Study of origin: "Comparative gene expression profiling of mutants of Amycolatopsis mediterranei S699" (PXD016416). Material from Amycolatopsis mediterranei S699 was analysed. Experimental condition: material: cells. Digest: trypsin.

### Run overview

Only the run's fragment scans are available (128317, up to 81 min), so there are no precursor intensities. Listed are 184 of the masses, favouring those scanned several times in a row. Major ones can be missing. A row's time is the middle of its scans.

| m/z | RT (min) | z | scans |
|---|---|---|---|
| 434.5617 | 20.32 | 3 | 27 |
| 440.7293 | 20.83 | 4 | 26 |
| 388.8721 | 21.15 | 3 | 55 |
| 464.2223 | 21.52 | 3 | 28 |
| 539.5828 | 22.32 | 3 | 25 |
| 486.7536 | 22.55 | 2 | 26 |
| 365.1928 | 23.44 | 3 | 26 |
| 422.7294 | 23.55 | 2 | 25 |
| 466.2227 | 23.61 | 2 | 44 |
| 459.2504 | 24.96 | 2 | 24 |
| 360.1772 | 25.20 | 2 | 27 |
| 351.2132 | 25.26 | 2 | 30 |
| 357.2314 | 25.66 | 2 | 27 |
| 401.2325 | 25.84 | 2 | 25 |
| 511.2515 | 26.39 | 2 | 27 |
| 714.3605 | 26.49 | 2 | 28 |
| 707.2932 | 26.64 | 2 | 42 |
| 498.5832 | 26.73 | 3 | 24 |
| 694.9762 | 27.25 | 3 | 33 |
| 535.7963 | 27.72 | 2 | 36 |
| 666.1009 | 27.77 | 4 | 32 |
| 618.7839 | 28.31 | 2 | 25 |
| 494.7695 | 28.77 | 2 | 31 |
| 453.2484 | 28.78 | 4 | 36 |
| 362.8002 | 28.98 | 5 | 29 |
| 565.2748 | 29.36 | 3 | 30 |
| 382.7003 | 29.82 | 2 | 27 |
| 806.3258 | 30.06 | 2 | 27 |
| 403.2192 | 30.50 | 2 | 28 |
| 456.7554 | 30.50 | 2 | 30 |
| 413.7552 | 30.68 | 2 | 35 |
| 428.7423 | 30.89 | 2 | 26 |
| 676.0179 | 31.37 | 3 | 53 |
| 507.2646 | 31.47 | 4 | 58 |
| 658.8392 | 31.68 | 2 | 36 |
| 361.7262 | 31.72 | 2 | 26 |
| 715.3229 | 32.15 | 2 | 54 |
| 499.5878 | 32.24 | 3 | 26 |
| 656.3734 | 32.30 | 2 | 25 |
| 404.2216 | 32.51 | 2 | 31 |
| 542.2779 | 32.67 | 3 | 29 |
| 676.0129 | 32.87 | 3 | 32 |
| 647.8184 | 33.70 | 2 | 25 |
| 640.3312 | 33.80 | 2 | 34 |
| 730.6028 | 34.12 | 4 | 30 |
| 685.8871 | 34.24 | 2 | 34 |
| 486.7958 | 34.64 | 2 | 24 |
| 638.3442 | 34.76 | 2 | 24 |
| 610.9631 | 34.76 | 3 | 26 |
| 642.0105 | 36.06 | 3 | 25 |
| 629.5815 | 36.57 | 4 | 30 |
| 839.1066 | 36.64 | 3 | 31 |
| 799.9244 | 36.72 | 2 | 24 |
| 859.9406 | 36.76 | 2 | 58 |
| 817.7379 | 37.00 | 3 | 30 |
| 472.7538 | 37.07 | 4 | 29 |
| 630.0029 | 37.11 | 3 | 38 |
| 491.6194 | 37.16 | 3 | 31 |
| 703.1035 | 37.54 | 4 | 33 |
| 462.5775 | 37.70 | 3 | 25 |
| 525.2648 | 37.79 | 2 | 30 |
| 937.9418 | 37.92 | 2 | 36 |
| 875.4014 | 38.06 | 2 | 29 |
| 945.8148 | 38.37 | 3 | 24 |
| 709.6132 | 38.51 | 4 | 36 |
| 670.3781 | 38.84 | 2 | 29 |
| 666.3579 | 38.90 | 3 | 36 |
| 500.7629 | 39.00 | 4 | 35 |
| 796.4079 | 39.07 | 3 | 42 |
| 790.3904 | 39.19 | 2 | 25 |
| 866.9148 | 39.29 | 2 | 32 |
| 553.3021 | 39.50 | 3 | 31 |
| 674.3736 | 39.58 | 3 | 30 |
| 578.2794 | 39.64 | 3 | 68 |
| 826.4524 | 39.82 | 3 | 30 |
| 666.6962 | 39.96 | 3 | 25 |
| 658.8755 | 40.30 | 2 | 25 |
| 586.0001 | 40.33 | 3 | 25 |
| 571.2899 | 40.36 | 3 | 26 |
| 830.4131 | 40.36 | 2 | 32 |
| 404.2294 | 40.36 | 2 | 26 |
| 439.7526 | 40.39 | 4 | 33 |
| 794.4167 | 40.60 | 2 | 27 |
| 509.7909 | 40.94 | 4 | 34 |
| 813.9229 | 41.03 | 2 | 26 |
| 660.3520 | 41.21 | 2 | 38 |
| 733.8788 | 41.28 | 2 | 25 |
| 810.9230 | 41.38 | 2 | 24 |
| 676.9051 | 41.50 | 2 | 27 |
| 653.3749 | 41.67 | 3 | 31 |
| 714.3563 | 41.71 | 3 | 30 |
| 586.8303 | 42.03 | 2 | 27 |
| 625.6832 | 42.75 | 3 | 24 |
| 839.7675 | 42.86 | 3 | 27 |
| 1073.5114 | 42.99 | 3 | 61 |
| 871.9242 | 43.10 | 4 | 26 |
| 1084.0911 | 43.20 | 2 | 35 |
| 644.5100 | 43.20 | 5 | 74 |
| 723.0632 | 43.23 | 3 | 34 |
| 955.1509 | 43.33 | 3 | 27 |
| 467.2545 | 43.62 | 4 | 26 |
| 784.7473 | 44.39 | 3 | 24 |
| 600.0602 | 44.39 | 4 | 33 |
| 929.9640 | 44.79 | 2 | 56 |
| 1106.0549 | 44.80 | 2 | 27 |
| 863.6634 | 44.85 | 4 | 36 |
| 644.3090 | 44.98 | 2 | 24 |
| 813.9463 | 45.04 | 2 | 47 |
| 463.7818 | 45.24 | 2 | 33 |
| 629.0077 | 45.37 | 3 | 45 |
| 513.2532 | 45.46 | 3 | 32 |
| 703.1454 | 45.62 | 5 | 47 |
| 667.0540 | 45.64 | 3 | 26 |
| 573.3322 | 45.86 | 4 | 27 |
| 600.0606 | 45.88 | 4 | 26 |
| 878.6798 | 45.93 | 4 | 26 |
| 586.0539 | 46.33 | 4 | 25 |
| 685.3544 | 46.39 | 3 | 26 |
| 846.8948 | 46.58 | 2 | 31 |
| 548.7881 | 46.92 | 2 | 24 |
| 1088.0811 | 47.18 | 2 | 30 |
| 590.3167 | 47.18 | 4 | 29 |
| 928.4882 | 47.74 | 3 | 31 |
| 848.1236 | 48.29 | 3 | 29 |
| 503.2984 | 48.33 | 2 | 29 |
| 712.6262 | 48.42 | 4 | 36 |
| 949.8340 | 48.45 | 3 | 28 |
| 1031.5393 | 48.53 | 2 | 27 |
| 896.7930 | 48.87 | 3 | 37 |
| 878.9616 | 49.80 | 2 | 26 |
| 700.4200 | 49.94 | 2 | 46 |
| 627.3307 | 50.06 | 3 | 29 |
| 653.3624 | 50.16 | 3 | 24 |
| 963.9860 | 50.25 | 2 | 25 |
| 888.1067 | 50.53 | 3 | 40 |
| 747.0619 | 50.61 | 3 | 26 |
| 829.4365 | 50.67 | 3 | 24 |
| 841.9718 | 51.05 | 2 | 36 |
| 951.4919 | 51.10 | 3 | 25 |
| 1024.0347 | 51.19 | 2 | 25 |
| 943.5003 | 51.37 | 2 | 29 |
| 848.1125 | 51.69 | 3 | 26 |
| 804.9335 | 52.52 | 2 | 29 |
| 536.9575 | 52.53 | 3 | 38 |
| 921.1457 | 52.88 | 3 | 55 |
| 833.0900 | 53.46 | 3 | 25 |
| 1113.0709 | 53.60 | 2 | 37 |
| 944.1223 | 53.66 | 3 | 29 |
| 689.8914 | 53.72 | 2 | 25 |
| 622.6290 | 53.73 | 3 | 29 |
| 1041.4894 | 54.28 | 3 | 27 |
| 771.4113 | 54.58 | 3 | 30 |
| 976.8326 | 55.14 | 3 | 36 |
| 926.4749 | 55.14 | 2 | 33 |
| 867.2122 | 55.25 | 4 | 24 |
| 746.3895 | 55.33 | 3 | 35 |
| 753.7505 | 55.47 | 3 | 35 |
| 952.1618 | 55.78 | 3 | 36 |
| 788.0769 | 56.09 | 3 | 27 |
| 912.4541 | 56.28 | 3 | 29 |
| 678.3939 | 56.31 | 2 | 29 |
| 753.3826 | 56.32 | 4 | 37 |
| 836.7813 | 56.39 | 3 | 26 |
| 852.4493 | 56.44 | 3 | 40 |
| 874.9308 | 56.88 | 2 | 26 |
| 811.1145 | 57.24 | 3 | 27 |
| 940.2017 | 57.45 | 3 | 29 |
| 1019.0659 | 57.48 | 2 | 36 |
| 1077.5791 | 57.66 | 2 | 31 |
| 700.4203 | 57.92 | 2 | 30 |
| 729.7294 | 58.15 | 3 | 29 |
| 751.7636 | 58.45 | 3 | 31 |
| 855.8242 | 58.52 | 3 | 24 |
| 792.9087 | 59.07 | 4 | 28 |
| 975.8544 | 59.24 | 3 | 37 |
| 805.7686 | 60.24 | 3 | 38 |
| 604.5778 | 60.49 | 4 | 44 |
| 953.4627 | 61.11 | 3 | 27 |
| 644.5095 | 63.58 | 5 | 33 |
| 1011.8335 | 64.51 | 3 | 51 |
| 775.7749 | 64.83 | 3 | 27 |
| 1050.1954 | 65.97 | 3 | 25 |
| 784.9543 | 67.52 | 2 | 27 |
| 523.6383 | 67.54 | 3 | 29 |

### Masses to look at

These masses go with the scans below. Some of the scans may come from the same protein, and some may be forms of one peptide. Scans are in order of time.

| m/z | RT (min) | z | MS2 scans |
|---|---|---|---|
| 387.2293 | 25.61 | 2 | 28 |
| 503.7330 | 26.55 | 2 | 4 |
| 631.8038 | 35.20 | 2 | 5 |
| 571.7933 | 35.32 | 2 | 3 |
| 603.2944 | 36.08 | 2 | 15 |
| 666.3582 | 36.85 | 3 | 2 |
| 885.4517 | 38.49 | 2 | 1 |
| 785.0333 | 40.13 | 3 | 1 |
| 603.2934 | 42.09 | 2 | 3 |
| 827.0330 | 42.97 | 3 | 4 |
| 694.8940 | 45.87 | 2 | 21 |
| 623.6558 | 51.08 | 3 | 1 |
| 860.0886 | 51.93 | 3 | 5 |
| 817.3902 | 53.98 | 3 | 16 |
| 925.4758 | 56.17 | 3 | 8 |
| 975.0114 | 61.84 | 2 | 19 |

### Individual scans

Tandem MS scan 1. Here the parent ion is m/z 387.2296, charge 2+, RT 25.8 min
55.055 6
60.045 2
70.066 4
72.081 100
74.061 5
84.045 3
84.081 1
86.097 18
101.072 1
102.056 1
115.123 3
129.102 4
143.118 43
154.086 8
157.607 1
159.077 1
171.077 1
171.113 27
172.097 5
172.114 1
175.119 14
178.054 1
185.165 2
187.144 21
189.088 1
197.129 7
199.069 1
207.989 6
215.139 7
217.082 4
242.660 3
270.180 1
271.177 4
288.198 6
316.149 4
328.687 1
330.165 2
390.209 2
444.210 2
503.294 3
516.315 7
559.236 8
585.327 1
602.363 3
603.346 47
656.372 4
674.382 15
Assignments: y1+ +R at 175.119, y4+ +EVI at 516.315, y5+ +S at 603.346, y6+ +A at 674.382, b2+ +VA at 171.113, y2-NH3+ at 271.177, y6-H2O+ at 656.372, y6-H2O++ at 328.687, a2+ at 143.118, internal AS at 159.077, internal SE-CO at 189.088, internal SE-H2O at 199.069, internal SE at 217.082, internal SEV at 316.149, imm. S at 60.045, imm. V at 72.081, imm. E-H2O at 84.045, imm. L/I at 86.097, imm. E at 102.056
Top hit: VASEVIR
Probability: 0.99

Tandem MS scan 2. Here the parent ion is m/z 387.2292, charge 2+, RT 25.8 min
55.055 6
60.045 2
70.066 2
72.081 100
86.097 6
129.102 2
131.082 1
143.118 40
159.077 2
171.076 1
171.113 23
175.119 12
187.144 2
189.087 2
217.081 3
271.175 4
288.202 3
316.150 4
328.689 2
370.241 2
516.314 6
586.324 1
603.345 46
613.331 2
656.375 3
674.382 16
The same precursor as scan 1 and at about the same time. The peaks in common include scan 1's b2+, y1+, y4+, y5+ and y6+.
Assignments: y1+ +R at 175.119, y2+ +I at 288.202, y4+ +EV at 516.314, y5+ +S at 603.345, y6+ +A at 674.382, b2+ +VA at 171.113, y2-NH3+ at 271.175, y3-NH3+ at 370.241, y5-NH3+ at 586.324, y6-H2O+ at 656.375, y6-H2O++ at 328.689, a2+ at 143.118, internal AS-CO at 131.082, internal AS at 159.077, internal SE-CO at 189.087, internal SE at 217.081, internal SEV at 316.150, imm. S at 60.045, imm. V at 72.081, imm. L/I at 86.097
Top hit: VASEVIR
Probability: 0.99

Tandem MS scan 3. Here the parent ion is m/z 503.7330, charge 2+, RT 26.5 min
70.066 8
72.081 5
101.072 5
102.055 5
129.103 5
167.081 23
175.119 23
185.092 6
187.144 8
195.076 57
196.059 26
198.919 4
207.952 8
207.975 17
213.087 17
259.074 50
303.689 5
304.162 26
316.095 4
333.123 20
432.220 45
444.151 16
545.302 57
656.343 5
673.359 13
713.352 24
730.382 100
Assignments: y1+ +R at 175.119, y2+ +E at 304.162, y3+ +Q at 432.220, y4+ +L at 545.302, y5+ +Q at 673.359, y6+ +G at 730.382, y5-NH3+ at 656.343, y6-NH3+ at 713.352, b2-CH4SO+ at 213.087, b2-H2O+ at 259.074, b3-H2O+ at 316.095, b4-H2O+ at 444.151, a1+ at 102.055, internal M[Oxidation]GQ at 333.123, imm. Q at 101.072
Top hit: EM[Oxidation]GQLQER
Probability: 0.99

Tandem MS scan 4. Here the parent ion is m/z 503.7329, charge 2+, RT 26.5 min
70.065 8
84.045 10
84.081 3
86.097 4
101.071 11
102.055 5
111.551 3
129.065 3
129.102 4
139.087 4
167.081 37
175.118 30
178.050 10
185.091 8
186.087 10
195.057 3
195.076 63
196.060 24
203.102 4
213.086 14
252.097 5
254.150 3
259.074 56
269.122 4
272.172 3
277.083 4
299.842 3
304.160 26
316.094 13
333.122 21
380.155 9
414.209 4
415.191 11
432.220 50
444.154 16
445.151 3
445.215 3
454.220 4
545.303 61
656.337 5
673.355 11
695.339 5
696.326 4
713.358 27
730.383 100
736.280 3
The same precursor as scan 3 and at about the same time. The peaks in common include scan 3's y1+, y2+, y3+, y4+, y5+ and y6+.
Assignments: y1+ +R at 175.118, y2+ +E at 304.160, y3+ +Q at 432.220, y4+ +L at 545.303, y5+ +Q at 673.355, y6+ +G at 730.383, b2+ +EM[Oxidation] at 277.083, y3-H2O+ at 414.209, y3-NH3+ at 415.191, y5-NH3+ at 656.337, y6-NH3+ at 713.358, b2-CH4SO+ at 213.086, b2-H2O+ at 259.074, b3-H2O+ at 316.094, b4-H2O+ at 444.154, a1+ at 102.055, internal GQ at 186.087, internal M[Oxidation]GQ at 333.122, imm. E-H2O at 84.045, imm. L/I at 86.097, imm. Q at 101.071
Top hit: EM[Oxidation]GQLQER
Probability: 0.99

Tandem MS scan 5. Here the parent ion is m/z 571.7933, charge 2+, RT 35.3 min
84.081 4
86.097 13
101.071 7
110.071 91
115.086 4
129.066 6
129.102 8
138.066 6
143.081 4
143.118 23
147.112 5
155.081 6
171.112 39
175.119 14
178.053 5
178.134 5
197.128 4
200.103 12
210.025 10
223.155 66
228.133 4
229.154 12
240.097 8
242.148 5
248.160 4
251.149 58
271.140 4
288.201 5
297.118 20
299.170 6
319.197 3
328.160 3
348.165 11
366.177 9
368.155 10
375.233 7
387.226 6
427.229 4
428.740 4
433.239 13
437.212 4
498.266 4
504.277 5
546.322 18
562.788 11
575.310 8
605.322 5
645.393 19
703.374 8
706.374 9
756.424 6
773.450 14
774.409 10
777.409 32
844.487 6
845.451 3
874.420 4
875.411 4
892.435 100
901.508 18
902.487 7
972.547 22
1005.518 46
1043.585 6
Assignments: y1+ +R at 175.119, y3+ +LS at 375.233, y4+ +E at 504.277, y5+ +T at 605.322, y6+ +T at 706.374, y7+ +A at 777.409, y8+ +D at 892.435, y9+ +L at 1005.518, b2+ +HL at 251.149, b3+ +D at 366.177, b4+ +A at 437.212, y8-H2O+ at 874.420, y8-NH3+ at 875.411, b3-H2O+ at 348.165, a2+ at 223.155, precursor-H2O++ at 562.788, imm. L/I at 86.097, imm. H at 110.071
Top hit: HLDATTELSR
Probability: 0.99

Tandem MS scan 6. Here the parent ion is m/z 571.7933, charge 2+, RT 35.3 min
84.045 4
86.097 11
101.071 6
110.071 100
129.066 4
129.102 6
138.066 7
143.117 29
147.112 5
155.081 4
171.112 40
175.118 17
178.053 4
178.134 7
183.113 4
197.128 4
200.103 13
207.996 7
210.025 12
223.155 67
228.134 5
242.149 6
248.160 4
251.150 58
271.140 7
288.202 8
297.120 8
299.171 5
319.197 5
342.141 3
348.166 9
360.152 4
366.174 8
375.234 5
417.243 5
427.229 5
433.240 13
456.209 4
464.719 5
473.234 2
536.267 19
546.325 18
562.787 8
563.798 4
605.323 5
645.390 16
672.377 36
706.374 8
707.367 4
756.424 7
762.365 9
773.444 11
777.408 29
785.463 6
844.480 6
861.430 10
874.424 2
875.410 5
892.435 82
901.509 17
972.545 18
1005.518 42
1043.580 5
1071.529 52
The same precursor as scan 5 and at about the same time. Recurring here: scan 5's b3+, y1+, y3+, y5+, y6+, y7+, y8+ and y9+.
Assignments: y1+ +R at 175.118, y3+ +LS at 375.234, y5+ +TE at 605.323, y6+ +T at 706.374, y7+ +A at 777.408, y8+ +D at 892.435, y9+ +L at 1005.518, b2+ +HL at 251.150, b3+ +D at 366.174, y8-H2O+ at 874.424, y8-NH3+ at 875.410, b3-H2O+ at 348.166, a2+ at 223.155, precursor-H2O++ at 562.787, imm. E-H2O at 84.045, imm. L/I at 86.097, imm. H at 110.071
Top hit: HLDATTELSR
Probability: 0.99

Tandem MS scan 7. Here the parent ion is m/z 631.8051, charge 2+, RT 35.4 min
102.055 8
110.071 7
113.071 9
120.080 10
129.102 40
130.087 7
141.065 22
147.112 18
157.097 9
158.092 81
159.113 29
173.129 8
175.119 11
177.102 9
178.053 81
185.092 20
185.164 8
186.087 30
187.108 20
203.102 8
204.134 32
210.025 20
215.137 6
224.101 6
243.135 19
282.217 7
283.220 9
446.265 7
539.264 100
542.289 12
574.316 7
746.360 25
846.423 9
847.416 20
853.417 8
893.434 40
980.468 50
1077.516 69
Assignments: y1+ +K at 147.112, y2+ +G at 204.134, y4+ +LE at 446.265, y5+ +Q at 574.316, y6+ +D[Carbamidomethyl] at 746.360, y7+ +F at 893.434, y8+ +S at 980.468, y9+ +P at 1077.516, y9++ at 539.264, b2+ +NA at 186.087, y1-H2O+ at 129.102, y1-NH3+ at 130.087, y2-NH3+ at 187.108, a2+ at 158.092, internal PS-CO at 157.097, internal PS at 185.092, internal LE-CO at 215.137, internal LE at 243.135, imm. E at 102.055, imm. F at 120.080
Top hit: NAPSFD[Carbamidomethyl]QLEGK
Probability: 0.85
Runners-up: something else (confidence 0.15)

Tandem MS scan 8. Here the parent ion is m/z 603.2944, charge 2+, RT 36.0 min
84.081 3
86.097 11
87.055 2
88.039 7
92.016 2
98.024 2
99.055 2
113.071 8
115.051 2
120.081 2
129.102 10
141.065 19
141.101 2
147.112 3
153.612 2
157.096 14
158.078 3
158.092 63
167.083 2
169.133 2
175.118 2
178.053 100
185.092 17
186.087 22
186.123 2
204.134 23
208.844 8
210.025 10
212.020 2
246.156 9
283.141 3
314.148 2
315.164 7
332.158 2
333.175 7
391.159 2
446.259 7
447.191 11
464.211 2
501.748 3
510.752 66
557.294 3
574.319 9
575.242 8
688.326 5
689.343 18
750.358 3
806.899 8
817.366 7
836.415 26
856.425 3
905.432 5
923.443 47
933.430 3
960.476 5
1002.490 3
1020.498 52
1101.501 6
Relative to scan 7, this peptide measures about 57.02 Da lighter. Shared peaks include scan 7's b2+, y1+, y2+, y4+ and y5+. Moved by the same mass, divided by the ion's charge: scan 7's y6+ to 689.343, y7+ to 836.415, y8+ to 923.443, y9+ to 1020.498, y9++ to 510.752.
Assignments: y1+ +K at 147.112, y2+ +G at 204.134, y3+ +E at 333.175, y4+ +L at 446.259, y5+ +Q at 574.319, y6+ +D at 689.343, y7+ +F at 836.415, y8+ +S at 923.443, y9+ +P at 1020.498, y9++ at 510.752, b2+ +NA at 186.087, b3+ +P at 283.141, y1-H2O+ at 129.102, y2-H2O+ at 186.123, y3-H2O+ at 315.164, y5-NH3+ at 557.294, y8-H2O+ at 905.432, y9-H2O+ at 1002.490, y9-H2O++ at 501.748, a1+ at 87.055, a2+ at 158.092, internal PS-CO at 157.096, internal PS-H2O at 167.083, internal PS at 185.092, internal PSF-H2O at 314.148, internal PSF at 332.158, internal FDQ at 391.159, internal PSFDQ at 575.242, internal PSFDQL at 688.326, imm. K-NH3 at 84.081, imm. L/I at 86.097, imm. D at 88.039, imm. F at 120.081
Top hit: NAPSFDQLEGK
Probability: 0.99

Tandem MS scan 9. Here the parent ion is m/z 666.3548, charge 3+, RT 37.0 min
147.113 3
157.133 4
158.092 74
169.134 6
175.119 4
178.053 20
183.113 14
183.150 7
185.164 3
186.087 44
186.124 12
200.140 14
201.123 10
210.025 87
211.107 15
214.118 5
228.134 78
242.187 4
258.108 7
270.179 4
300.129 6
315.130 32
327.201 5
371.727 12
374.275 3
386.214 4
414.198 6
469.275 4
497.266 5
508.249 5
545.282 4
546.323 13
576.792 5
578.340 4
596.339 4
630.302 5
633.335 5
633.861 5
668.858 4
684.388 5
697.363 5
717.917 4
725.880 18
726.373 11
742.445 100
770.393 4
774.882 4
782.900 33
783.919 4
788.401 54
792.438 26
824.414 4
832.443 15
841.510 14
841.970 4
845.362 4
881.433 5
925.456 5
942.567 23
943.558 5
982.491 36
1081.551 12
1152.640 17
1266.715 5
Assignments: y1+ +K at 147.113, y3+ +KV at 374.275, y5+ +GD at 546.323, y7+ +PV at 742.445, y7++ at 371.727, y8+ +V at 841.510, y9+ +T at 942.567, y16++ at 792.438, y17++ +V at 841.970, b2+ +[Carbamidomethyl]-GA at 186.087, b3+ +E at 315.130, b4+ +V at 414.198, b9+ at 845.362, y16-NH3++ at 783.919, a2+ at 158.092, internal PVGDKV at 596.339
Top hit: [Carbamidomethyl]-GAEVTDTGGPITVPVGDKVK
Probability: 0.70
Runners-up: something else (confidence 0.30)

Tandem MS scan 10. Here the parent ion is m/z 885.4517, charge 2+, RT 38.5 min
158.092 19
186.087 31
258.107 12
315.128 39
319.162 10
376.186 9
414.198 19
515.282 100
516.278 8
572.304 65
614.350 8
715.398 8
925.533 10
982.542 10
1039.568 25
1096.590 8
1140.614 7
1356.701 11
Assignments: y3+ +GDK at 319.162, y5+ +PV at 515.282, y6+ +V at 614.350, y7+ +T at 715.398, y9+ +PI at 925.533, y11+ +GG at 1039.568, y12+ +T at 1140.614, y14+ +TD at 1356.701, b2+ +[Carbamidomethyl]-GA at 186.087, b3+ +E at 315.128, b4+ +V at 414.198, a2+ at 158.092
Top hit: [Carbamidomethyl]-GAEVTDTGGPITVPVGDK
Probability: 0.75
Runners-up: something else (confidence 0.25)

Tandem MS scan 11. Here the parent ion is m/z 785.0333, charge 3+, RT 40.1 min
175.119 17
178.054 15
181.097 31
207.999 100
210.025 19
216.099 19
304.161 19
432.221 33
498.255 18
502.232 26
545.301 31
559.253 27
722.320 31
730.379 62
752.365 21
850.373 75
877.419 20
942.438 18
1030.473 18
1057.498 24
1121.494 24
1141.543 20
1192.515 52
Compared with scan 3, this peptide measures about 1346.63 Da heavier. The peaks in common include that scan's y1+, y2+, y3+, y4+ and y6+.
Assignments: y1+ +R at 175.119, y2+ +E at 304.161, y3+ +Q at 432.221, y4+ +L at 545.301, y6+ +GQ at 730.379, y7+ +M[Oxidation] at 877.419, y9+ +DE at 1121.494, y10+ +A at 1192.515, y13++ +PTL at 752.365, b5+ at 502.232, b6+ +G at 559.253, b7+ +Y at 722.320, b8+ +Q at 850.373, b2-CH4SO+ at 181.097, b10-H2O+ at 1030.473, internal PTLAD at 498.255
Top hit: M[Oxidation]PSAVGYQPTLADEM[Oxidation]GQLQER
Probability: 0.99

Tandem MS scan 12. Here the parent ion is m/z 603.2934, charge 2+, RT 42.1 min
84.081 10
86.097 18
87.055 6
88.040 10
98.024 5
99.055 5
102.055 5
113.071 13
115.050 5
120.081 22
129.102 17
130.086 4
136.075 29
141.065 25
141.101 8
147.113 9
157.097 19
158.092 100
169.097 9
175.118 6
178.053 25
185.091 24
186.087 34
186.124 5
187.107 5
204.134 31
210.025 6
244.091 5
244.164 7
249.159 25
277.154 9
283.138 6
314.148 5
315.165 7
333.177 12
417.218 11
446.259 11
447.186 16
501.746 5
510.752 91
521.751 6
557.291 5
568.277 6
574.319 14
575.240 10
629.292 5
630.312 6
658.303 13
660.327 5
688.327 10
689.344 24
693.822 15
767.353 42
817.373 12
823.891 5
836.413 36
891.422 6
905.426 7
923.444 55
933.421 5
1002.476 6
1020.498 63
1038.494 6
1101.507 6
The same precursor as scan 8, but 6 min later. Recurring here: scan 8's y3+, y4+, y5+, y6+, y7+, y8+, y9+ and y9++.
Assignments: y1+ +K at 147.113, y2+ +G at 204.134, y3+ +E at 333.177, y4+ +L at 446.259, y5+ +Q at 574.319, y6+ +D at 689.344, y7+ +F at 836.413, y8+ +S at 923.444, y9+ +P at 1020.498, y9++ at 510.752, b2+ +NA at 186.087, b3+ +P at 283.138, y1-H2O+ at 129.102, y1-NH3+ at 130.086, y2-H2O+ at 186.124, y2-NH3+ at 187.107, y3-H2O+ at 315.165, y5-NH3+ at 557.291, y8-H2O+ at 905.426, y9-H2O++ at 501.746, a1+ at 87.055, a2+ at 158.092, internal AP-CO at 141.101, internal PS-CO at 157.097, internal AP at 169.097, internal PS at 185.091, internal DQ at 244.091, internal PSFD at 447.186, internal PSFDQL at 688.327, imm. K-NH3 at 84.081, imm. L/I at 86.097, imm. D at 88.040, imm. E at 102.055, imm. F at 120.081
Top hit: NAPSFDQLEGK
Probability: 0.99

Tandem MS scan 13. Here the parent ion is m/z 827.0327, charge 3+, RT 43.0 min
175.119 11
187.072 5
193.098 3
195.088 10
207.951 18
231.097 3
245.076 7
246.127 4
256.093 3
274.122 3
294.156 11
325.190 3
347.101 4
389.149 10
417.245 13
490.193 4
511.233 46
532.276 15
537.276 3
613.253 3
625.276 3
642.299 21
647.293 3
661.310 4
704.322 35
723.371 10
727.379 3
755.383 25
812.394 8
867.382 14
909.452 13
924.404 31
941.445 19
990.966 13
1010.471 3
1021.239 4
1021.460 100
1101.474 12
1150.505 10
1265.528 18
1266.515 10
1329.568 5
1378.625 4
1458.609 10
Assignments: y1+ +R at 175.119, y3+ +LE at 417.245, y4+ +D at 532.276, y5+ +D at 647.293, y6+ +G at 704.322, y7+ +Y at 867.382, y8+ +G at 924.404, y9+ +P at 1021.460, y9++ at 511.233, y10+ +E at 1150.505, y11+ +D at 1265.528, y12+ +L at 1378.625, b2+ +GH at 195.088, b3+ +V at 294.156, b6+ +YNA at 642.299, b7+ +L at 755.383, b9+ +GE at 941.445, b10+ +C[Carbamidomethyl] at 1101.474, b6-NH3+ at 625.276, internal GE at 187.072, internal DE at 245.076, internal C[Carbamidomethyl]L-CO at 246.127, internal C[Carbamidomethyl]L at 274.122, internal GEC[Carbamidomethyl] at 347.101, internal C[Carbamidomethyl]LD at 389.149, internal PGYGD at 490.193
Top hit: GHVYNALGEC[Carbamidomethyl]LDEPGYGDDLER
Probability: 0.99

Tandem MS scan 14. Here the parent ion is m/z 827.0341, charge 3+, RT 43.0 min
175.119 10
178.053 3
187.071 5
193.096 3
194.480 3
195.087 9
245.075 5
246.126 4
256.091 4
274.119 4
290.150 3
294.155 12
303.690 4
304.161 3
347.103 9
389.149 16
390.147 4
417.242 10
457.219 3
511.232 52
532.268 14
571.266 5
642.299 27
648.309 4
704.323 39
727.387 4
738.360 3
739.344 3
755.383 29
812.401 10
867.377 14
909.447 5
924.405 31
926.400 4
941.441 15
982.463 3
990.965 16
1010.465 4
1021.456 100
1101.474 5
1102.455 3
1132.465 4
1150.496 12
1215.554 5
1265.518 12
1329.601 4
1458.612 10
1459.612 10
The same precursor as scan 13 and at about the same time. The peaks in common include scan 13's y4+, y6+, y7+, y8+, y9+, y9++, y10+ and y11+.
Assignments: y1+ +R at 175.119, y2+ +E at 304.161, y3+ +L at 417.242, y4+ +D at 532.268, y6+ +GD at 704.323, y7+ +Y at 867.377, y8+ +G at 924.405, y9+ +P at 1021.456, y9++ at 511.232, y10+ +E at 1150.496, y11+ +D at 1265.518, b2+ +GH at 195.087, b3+ +V at 294.155, b4+ +Y at 457.219, b5+ +N at 571.266, b6+ +A at 642.299, b7+ +L at 755.383, b8+ +G at 812.401, b9+ +E at 941.441, b10+ +C[Carbamidomethyl] at 1101.474, b12+ +LD at 1329.601, b13+ +E at 1458.612, b7-NH3+ at 738.360, a7+ at 727.387, internal GE at 187.071, internal DE at 245.075, internal C[Carbamidomethyl]L-CO at 246.126, internal C[Carbamidomethyl]L at 274.119, internal GEC[Carbamidomethyl] at 347.103, internal C[Carbamidomethyl]LD at 389.149, b13+ iso1 at 1459.612
Top hit: GHVYNALGEC[Carbamidomethyl]LDEPGYGDDLER
Probability: 0.99

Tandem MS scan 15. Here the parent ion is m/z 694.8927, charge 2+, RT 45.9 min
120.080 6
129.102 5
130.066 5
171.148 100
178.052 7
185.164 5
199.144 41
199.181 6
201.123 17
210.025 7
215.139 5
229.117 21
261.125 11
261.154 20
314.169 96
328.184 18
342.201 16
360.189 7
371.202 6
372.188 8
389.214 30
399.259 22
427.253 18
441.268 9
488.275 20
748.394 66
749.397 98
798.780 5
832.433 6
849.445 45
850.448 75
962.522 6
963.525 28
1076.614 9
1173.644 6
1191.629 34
Assignments: y3+ +GGK at 261.154, y4+ +Q at 389.214, y5+ +V at 488.275, y7+ +PY at 748.394, y8+ +T at 849.445, y9+ +L at 962.522, b2+ +VV at 199.144, b3+ +D at 314.169, b4+ +L at 427.253, y1-H2O+ at 129.102, y4-H2O+ at 371.202, y4-NH3+ at 372.188, a2+ at 171.148, a4+ at 399.259, internal DL-CO at 201.123, internal LT at 215.139, internal DL at 229.117, internal VDL at 328.184, internal DLL at 342.201, internal PYV at 360.189, internal VDLL at 441.268
Top hit: VVDLLTPYVQGGK
Probability: 0.99

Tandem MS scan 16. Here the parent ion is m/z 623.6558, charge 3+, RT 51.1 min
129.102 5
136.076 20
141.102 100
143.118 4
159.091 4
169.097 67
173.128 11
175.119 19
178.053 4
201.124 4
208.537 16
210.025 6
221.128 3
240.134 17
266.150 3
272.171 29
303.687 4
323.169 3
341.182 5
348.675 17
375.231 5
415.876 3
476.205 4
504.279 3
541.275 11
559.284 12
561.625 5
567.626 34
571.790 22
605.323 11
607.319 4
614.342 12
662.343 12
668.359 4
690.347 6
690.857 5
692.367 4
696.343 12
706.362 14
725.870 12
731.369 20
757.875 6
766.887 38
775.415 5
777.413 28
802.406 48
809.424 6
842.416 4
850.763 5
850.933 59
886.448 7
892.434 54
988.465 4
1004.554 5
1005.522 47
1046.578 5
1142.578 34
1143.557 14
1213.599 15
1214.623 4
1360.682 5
Compared with scan 5, the neutral mass is about 726.37 Da heavier. Recurring here: that scan's y1+, y3+, y4+, y5+, y6+, y7+, y8+ and y9+.
Assignments: y1+ +R at 175.119, y3+ +LS at 375.231, y4+ +E at 504.279, y5+ +T at 605.323, y6+ +T at 706.362, y7+ +A at 777.413, y8+ +D at 892.434, y9+ +L at 1005.522, y10+ +H at 1142.578, y10++ at 571.790, y11+ +A at 1213.599, y11++ at 607.319, y12+ +F at 1360.682, y13++ +T at 731.369, y14++ +A at 766.887, y15++ +A at 802.406, y16++ +P at 850.933, y16+++ at 567.626, y17++ +A at 886.448, b2+ +PA at 169.097, b3+ +P at 266.150, y14-H2O++ at 757.875, y16-NH3++ at 842.416, a2+ at 141.102, internal LS-CO at 173.128, internal LS at 201.124, internal APA at 240.134, internal PAAT at 341.182, internal PAATFA at 559.284
Top hit: PAPAATFAHLDATTELSR
Probability: 0.99

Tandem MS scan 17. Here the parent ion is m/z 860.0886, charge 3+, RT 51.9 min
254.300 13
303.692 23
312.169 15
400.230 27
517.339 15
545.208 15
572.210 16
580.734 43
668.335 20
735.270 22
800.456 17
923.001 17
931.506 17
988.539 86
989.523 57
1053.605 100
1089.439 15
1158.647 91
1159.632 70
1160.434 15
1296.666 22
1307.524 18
Assignments: y4+ at 517.339, y8+ at 931.506, y9+ +G at 988.539, y11+ +GI at 1158.647, b5+ at 572.210, b6+ +Y at 735.270, b9+ +PEQ at 1089.439, b9++ at 545.208, b10++ +A at 580.734, b11+ +F at 1307.524, y15-H2O++ at 800.456
Top hit: GDFDHYPEQAFLGIGGLEDLEKK
Probability: 0.90

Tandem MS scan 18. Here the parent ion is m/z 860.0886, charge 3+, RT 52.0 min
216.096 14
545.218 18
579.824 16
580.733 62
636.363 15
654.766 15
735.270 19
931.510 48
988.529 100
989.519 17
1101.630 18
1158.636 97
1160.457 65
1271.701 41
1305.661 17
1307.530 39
Same precursor as scan 17 and at about the same time. Shared peaks include scan 17's b6+, b9++, b10++, b11+, y8+, y9+ and y11+.
Assignments: y8+ at 931.510, y9+ +G at 988.529, y10+ +I at 1101.630, y11+ +G at 1158.636, y11++ at 579.824, y12+ +L at 1271.701, y12++ at 636.363, b6+ at 735.270, b9++ +PEQ at 545.218, b10+ +A at 1160.457, b10++ at 580.733, b11+ +F at 1307.530
Top hit: GDFDHYPEQAFLGIGGLEDLEKK
Probability: 0.90

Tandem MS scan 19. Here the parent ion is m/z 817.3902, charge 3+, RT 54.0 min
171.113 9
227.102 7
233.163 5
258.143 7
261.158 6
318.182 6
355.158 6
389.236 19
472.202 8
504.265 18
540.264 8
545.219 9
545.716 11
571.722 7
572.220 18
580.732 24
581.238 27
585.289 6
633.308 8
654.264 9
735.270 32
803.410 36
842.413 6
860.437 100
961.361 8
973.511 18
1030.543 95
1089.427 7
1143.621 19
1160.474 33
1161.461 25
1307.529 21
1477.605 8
Compared with scan 17, this peptide measures about 128.10 Da lighter. The peaks in common include scan 17's b5+, b6+, b9+, b9++, b10++ and b11+. Moved by the same mass: that scan's y4+ to 389.236 (y3+ here), y8+ to 803.410 (y7+ here), y9+ to 860.437 (y8+ here), y11+ to 1030.543 (y10+ here).
Assignments: y3+ +LEK at 389.236, y4+ +D at 504.265, y5+ +E at 633.308, y7+ +GL at 803.410, y8+ +G at 860.437, y9+ +I at 973.511, y10+ +G at 1030.543, y11+ +L at 1143.621, b5+ at 572.220, b6+ +Y at 735.270, b8+ +PE at 961.361, b9+ +Q at 1089.427, b9++ at 545.219, b10+ +A at 1160.474, b10++ at 580.732, b11+ +F at 1307.529, b11++ at 654.264, y2-H2O+ at 258.143, y8-H2O+ at 842.413, b10-H2O++ at 571.722, internal LG at 171.113, internal PE at 227.102, internal FL-CO at 233.163, internal FL at 261.158, internal FLG at 318.182, internal PEQ at 355.158, b9++ iso1 at 545.716, b10++ iso1 at 581.238
Top hit: GDFDHYPEQAFLGIGGLEDLEK
Probability: 0.99

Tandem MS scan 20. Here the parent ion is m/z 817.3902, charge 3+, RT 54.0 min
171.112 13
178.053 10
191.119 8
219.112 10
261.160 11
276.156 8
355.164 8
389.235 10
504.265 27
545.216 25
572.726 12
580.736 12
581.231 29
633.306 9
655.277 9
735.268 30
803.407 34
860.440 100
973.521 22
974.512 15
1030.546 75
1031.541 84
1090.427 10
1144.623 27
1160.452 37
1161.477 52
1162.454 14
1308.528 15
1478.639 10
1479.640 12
The same precursor as scan 19 and at about the same time. Shared peaks include scan 19's b10++, y3+, y4+, y5+, y7+, y8+, y9+ and y10+.
Assignments: y2+ +EK at 276.156, y3+ +L at 389.235, y4+ +D at 504.265, y5+ +E at 633.306, y7+ +GL at 803.407, y8+ +G at 860.440, y9+ +I at 973.521, y10+ +G at 1030.546, b6+ at 735.268, b9++ +PEQ at 545.216, b10+ +A at 1160.452, b10++ at 580.736, internal LG at 171.112, internal AF-CO at 191.119, internal AF at 219.112, internal FL at 261.160, y10+ iso1 at 1031.541
Top hit: GDFDHYPEQAFLGIGGLEDLEK
Probability: 0.99

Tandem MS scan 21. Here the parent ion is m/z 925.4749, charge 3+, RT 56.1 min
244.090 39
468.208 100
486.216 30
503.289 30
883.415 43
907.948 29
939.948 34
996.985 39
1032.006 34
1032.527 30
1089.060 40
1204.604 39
Assignments: y4+ at 503.289, y10+ at 1204.604, y15++ at 883.415, y16++ +L at 939.948, y18++ +AI at 1032.006, b4+ at 486.216, y16-CH4SO++ at 907.948, b4-H2O+ at 468.208, internal QD at 244.090
Top hit: ELQDIIAILGM[Oxidation]DELSEEDKLTVQR
Probability: 0.90

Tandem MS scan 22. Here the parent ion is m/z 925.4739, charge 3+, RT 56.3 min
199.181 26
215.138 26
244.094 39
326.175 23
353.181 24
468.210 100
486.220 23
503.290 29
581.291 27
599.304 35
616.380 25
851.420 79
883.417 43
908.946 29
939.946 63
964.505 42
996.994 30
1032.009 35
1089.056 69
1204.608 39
Same precursor as scan 21 and at about the same time. The peaks in common include scan 21's b4+, y4+, y10+, y15++, y16++ and y18++.
Assignments: y4+ at 503.290, y5+ +L at 616.380, y10+ at 1204.608, y15++ at 883.417, y16++ +L at 939.946, y18++ +AI at 1032.009, b4+ at 486.220, b5+ +I at 599.304, y15-CH4SO++ at 851.420, b3-H2O+ at 353.181, b4-H2O+ at 468.210, b5-H2O+ at 581.291, a2+ at 215.138, internal QD at 244.094
Top hit: ELQDIIAILGM[Oxidation]DELSEEDKLTVQR
Probability: 0.90

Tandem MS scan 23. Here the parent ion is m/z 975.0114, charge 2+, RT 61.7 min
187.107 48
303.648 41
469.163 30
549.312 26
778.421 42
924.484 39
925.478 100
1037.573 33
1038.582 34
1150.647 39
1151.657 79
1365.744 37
Assignments: y4+ at 549.312, y7+ +FID at 924.484, y8+ +L at 1037.573, y9+ +L at 1150.647, a2+ at 187.107, y8+ iso1 at 1038.582
Top hit: DVQNQDVLLFIDNIFR
Probability: 0.90

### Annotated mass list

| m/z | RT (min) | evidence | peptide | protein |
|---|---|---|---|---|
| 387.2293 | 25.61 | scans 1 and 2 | VASEVIR | atpD |
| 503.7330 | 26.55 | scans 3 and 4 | EM[Oxidation]GQLQER | atpD |
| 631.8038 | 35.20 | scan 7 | NAPSFD[Carbamidomethyl]QLEGK | atpD |
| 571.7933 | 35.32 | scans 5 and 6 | HLDATTELSR | atpD |
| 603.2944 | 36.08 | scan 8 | NAPSFDQLEGK | atpD |
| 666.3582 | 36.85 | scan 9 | [Carbamidomethyl]-GAEVTDTGGPITVPVGDKVK (uncertain) | atpD, if the peptide is right |
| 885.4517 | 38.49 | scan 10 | [Carbamidomethyl]-GAEVTDTGGPITVPVGDK (uncertain) | atpD, if the peptide is right |
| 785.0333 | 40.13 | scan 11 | M[Oxidation]PSAVGYQPTLADEM[Oxidation]GQLQER | atpD |
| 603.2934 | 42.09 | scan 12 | NAPSFDQLEGK | atpD |
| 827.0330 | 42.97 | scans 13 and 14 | GHVYNALGEC[Carbamidomethyl]LDEPGYGDDLER | atpD |
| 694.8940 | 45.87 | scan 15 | VVDLLTPYVQGGK | atpD |
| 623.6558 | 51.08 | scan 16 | PAPAATFAHLDATTELSR | atpD |
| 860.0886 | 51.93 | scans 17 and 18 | GDFDHYPEQAFLGIGGLEDLEKK | atpD |
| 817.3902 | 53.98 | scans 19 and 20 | GDFDHYPEQAFLGIGGLEDLEK | atpD |
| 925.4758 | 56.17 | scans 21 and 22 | ELQDIIAILGM[Oxidation]DELSEEDKLTVQR | atpD |
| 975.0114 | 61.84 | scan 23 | DVQNQDVLLFIDNIFR | atpD |

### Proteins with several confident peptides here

- Scans 1, 2, 3, 4, 5, 6, 7, 8, 11, 12, 13, 14, 15, 16, 17, 18, 19, 20, 21, 22 and 23: 12 peptides of ATP synthase subunit beta (atpD, A0A9R0UD36). These scans cover residues 97-118, 124-134, 144-156, 244-259, 274-294, 319-336, 369-375, 382-405 and 446-468 of its 475 residues. Scans 9 and 10 may belong here too.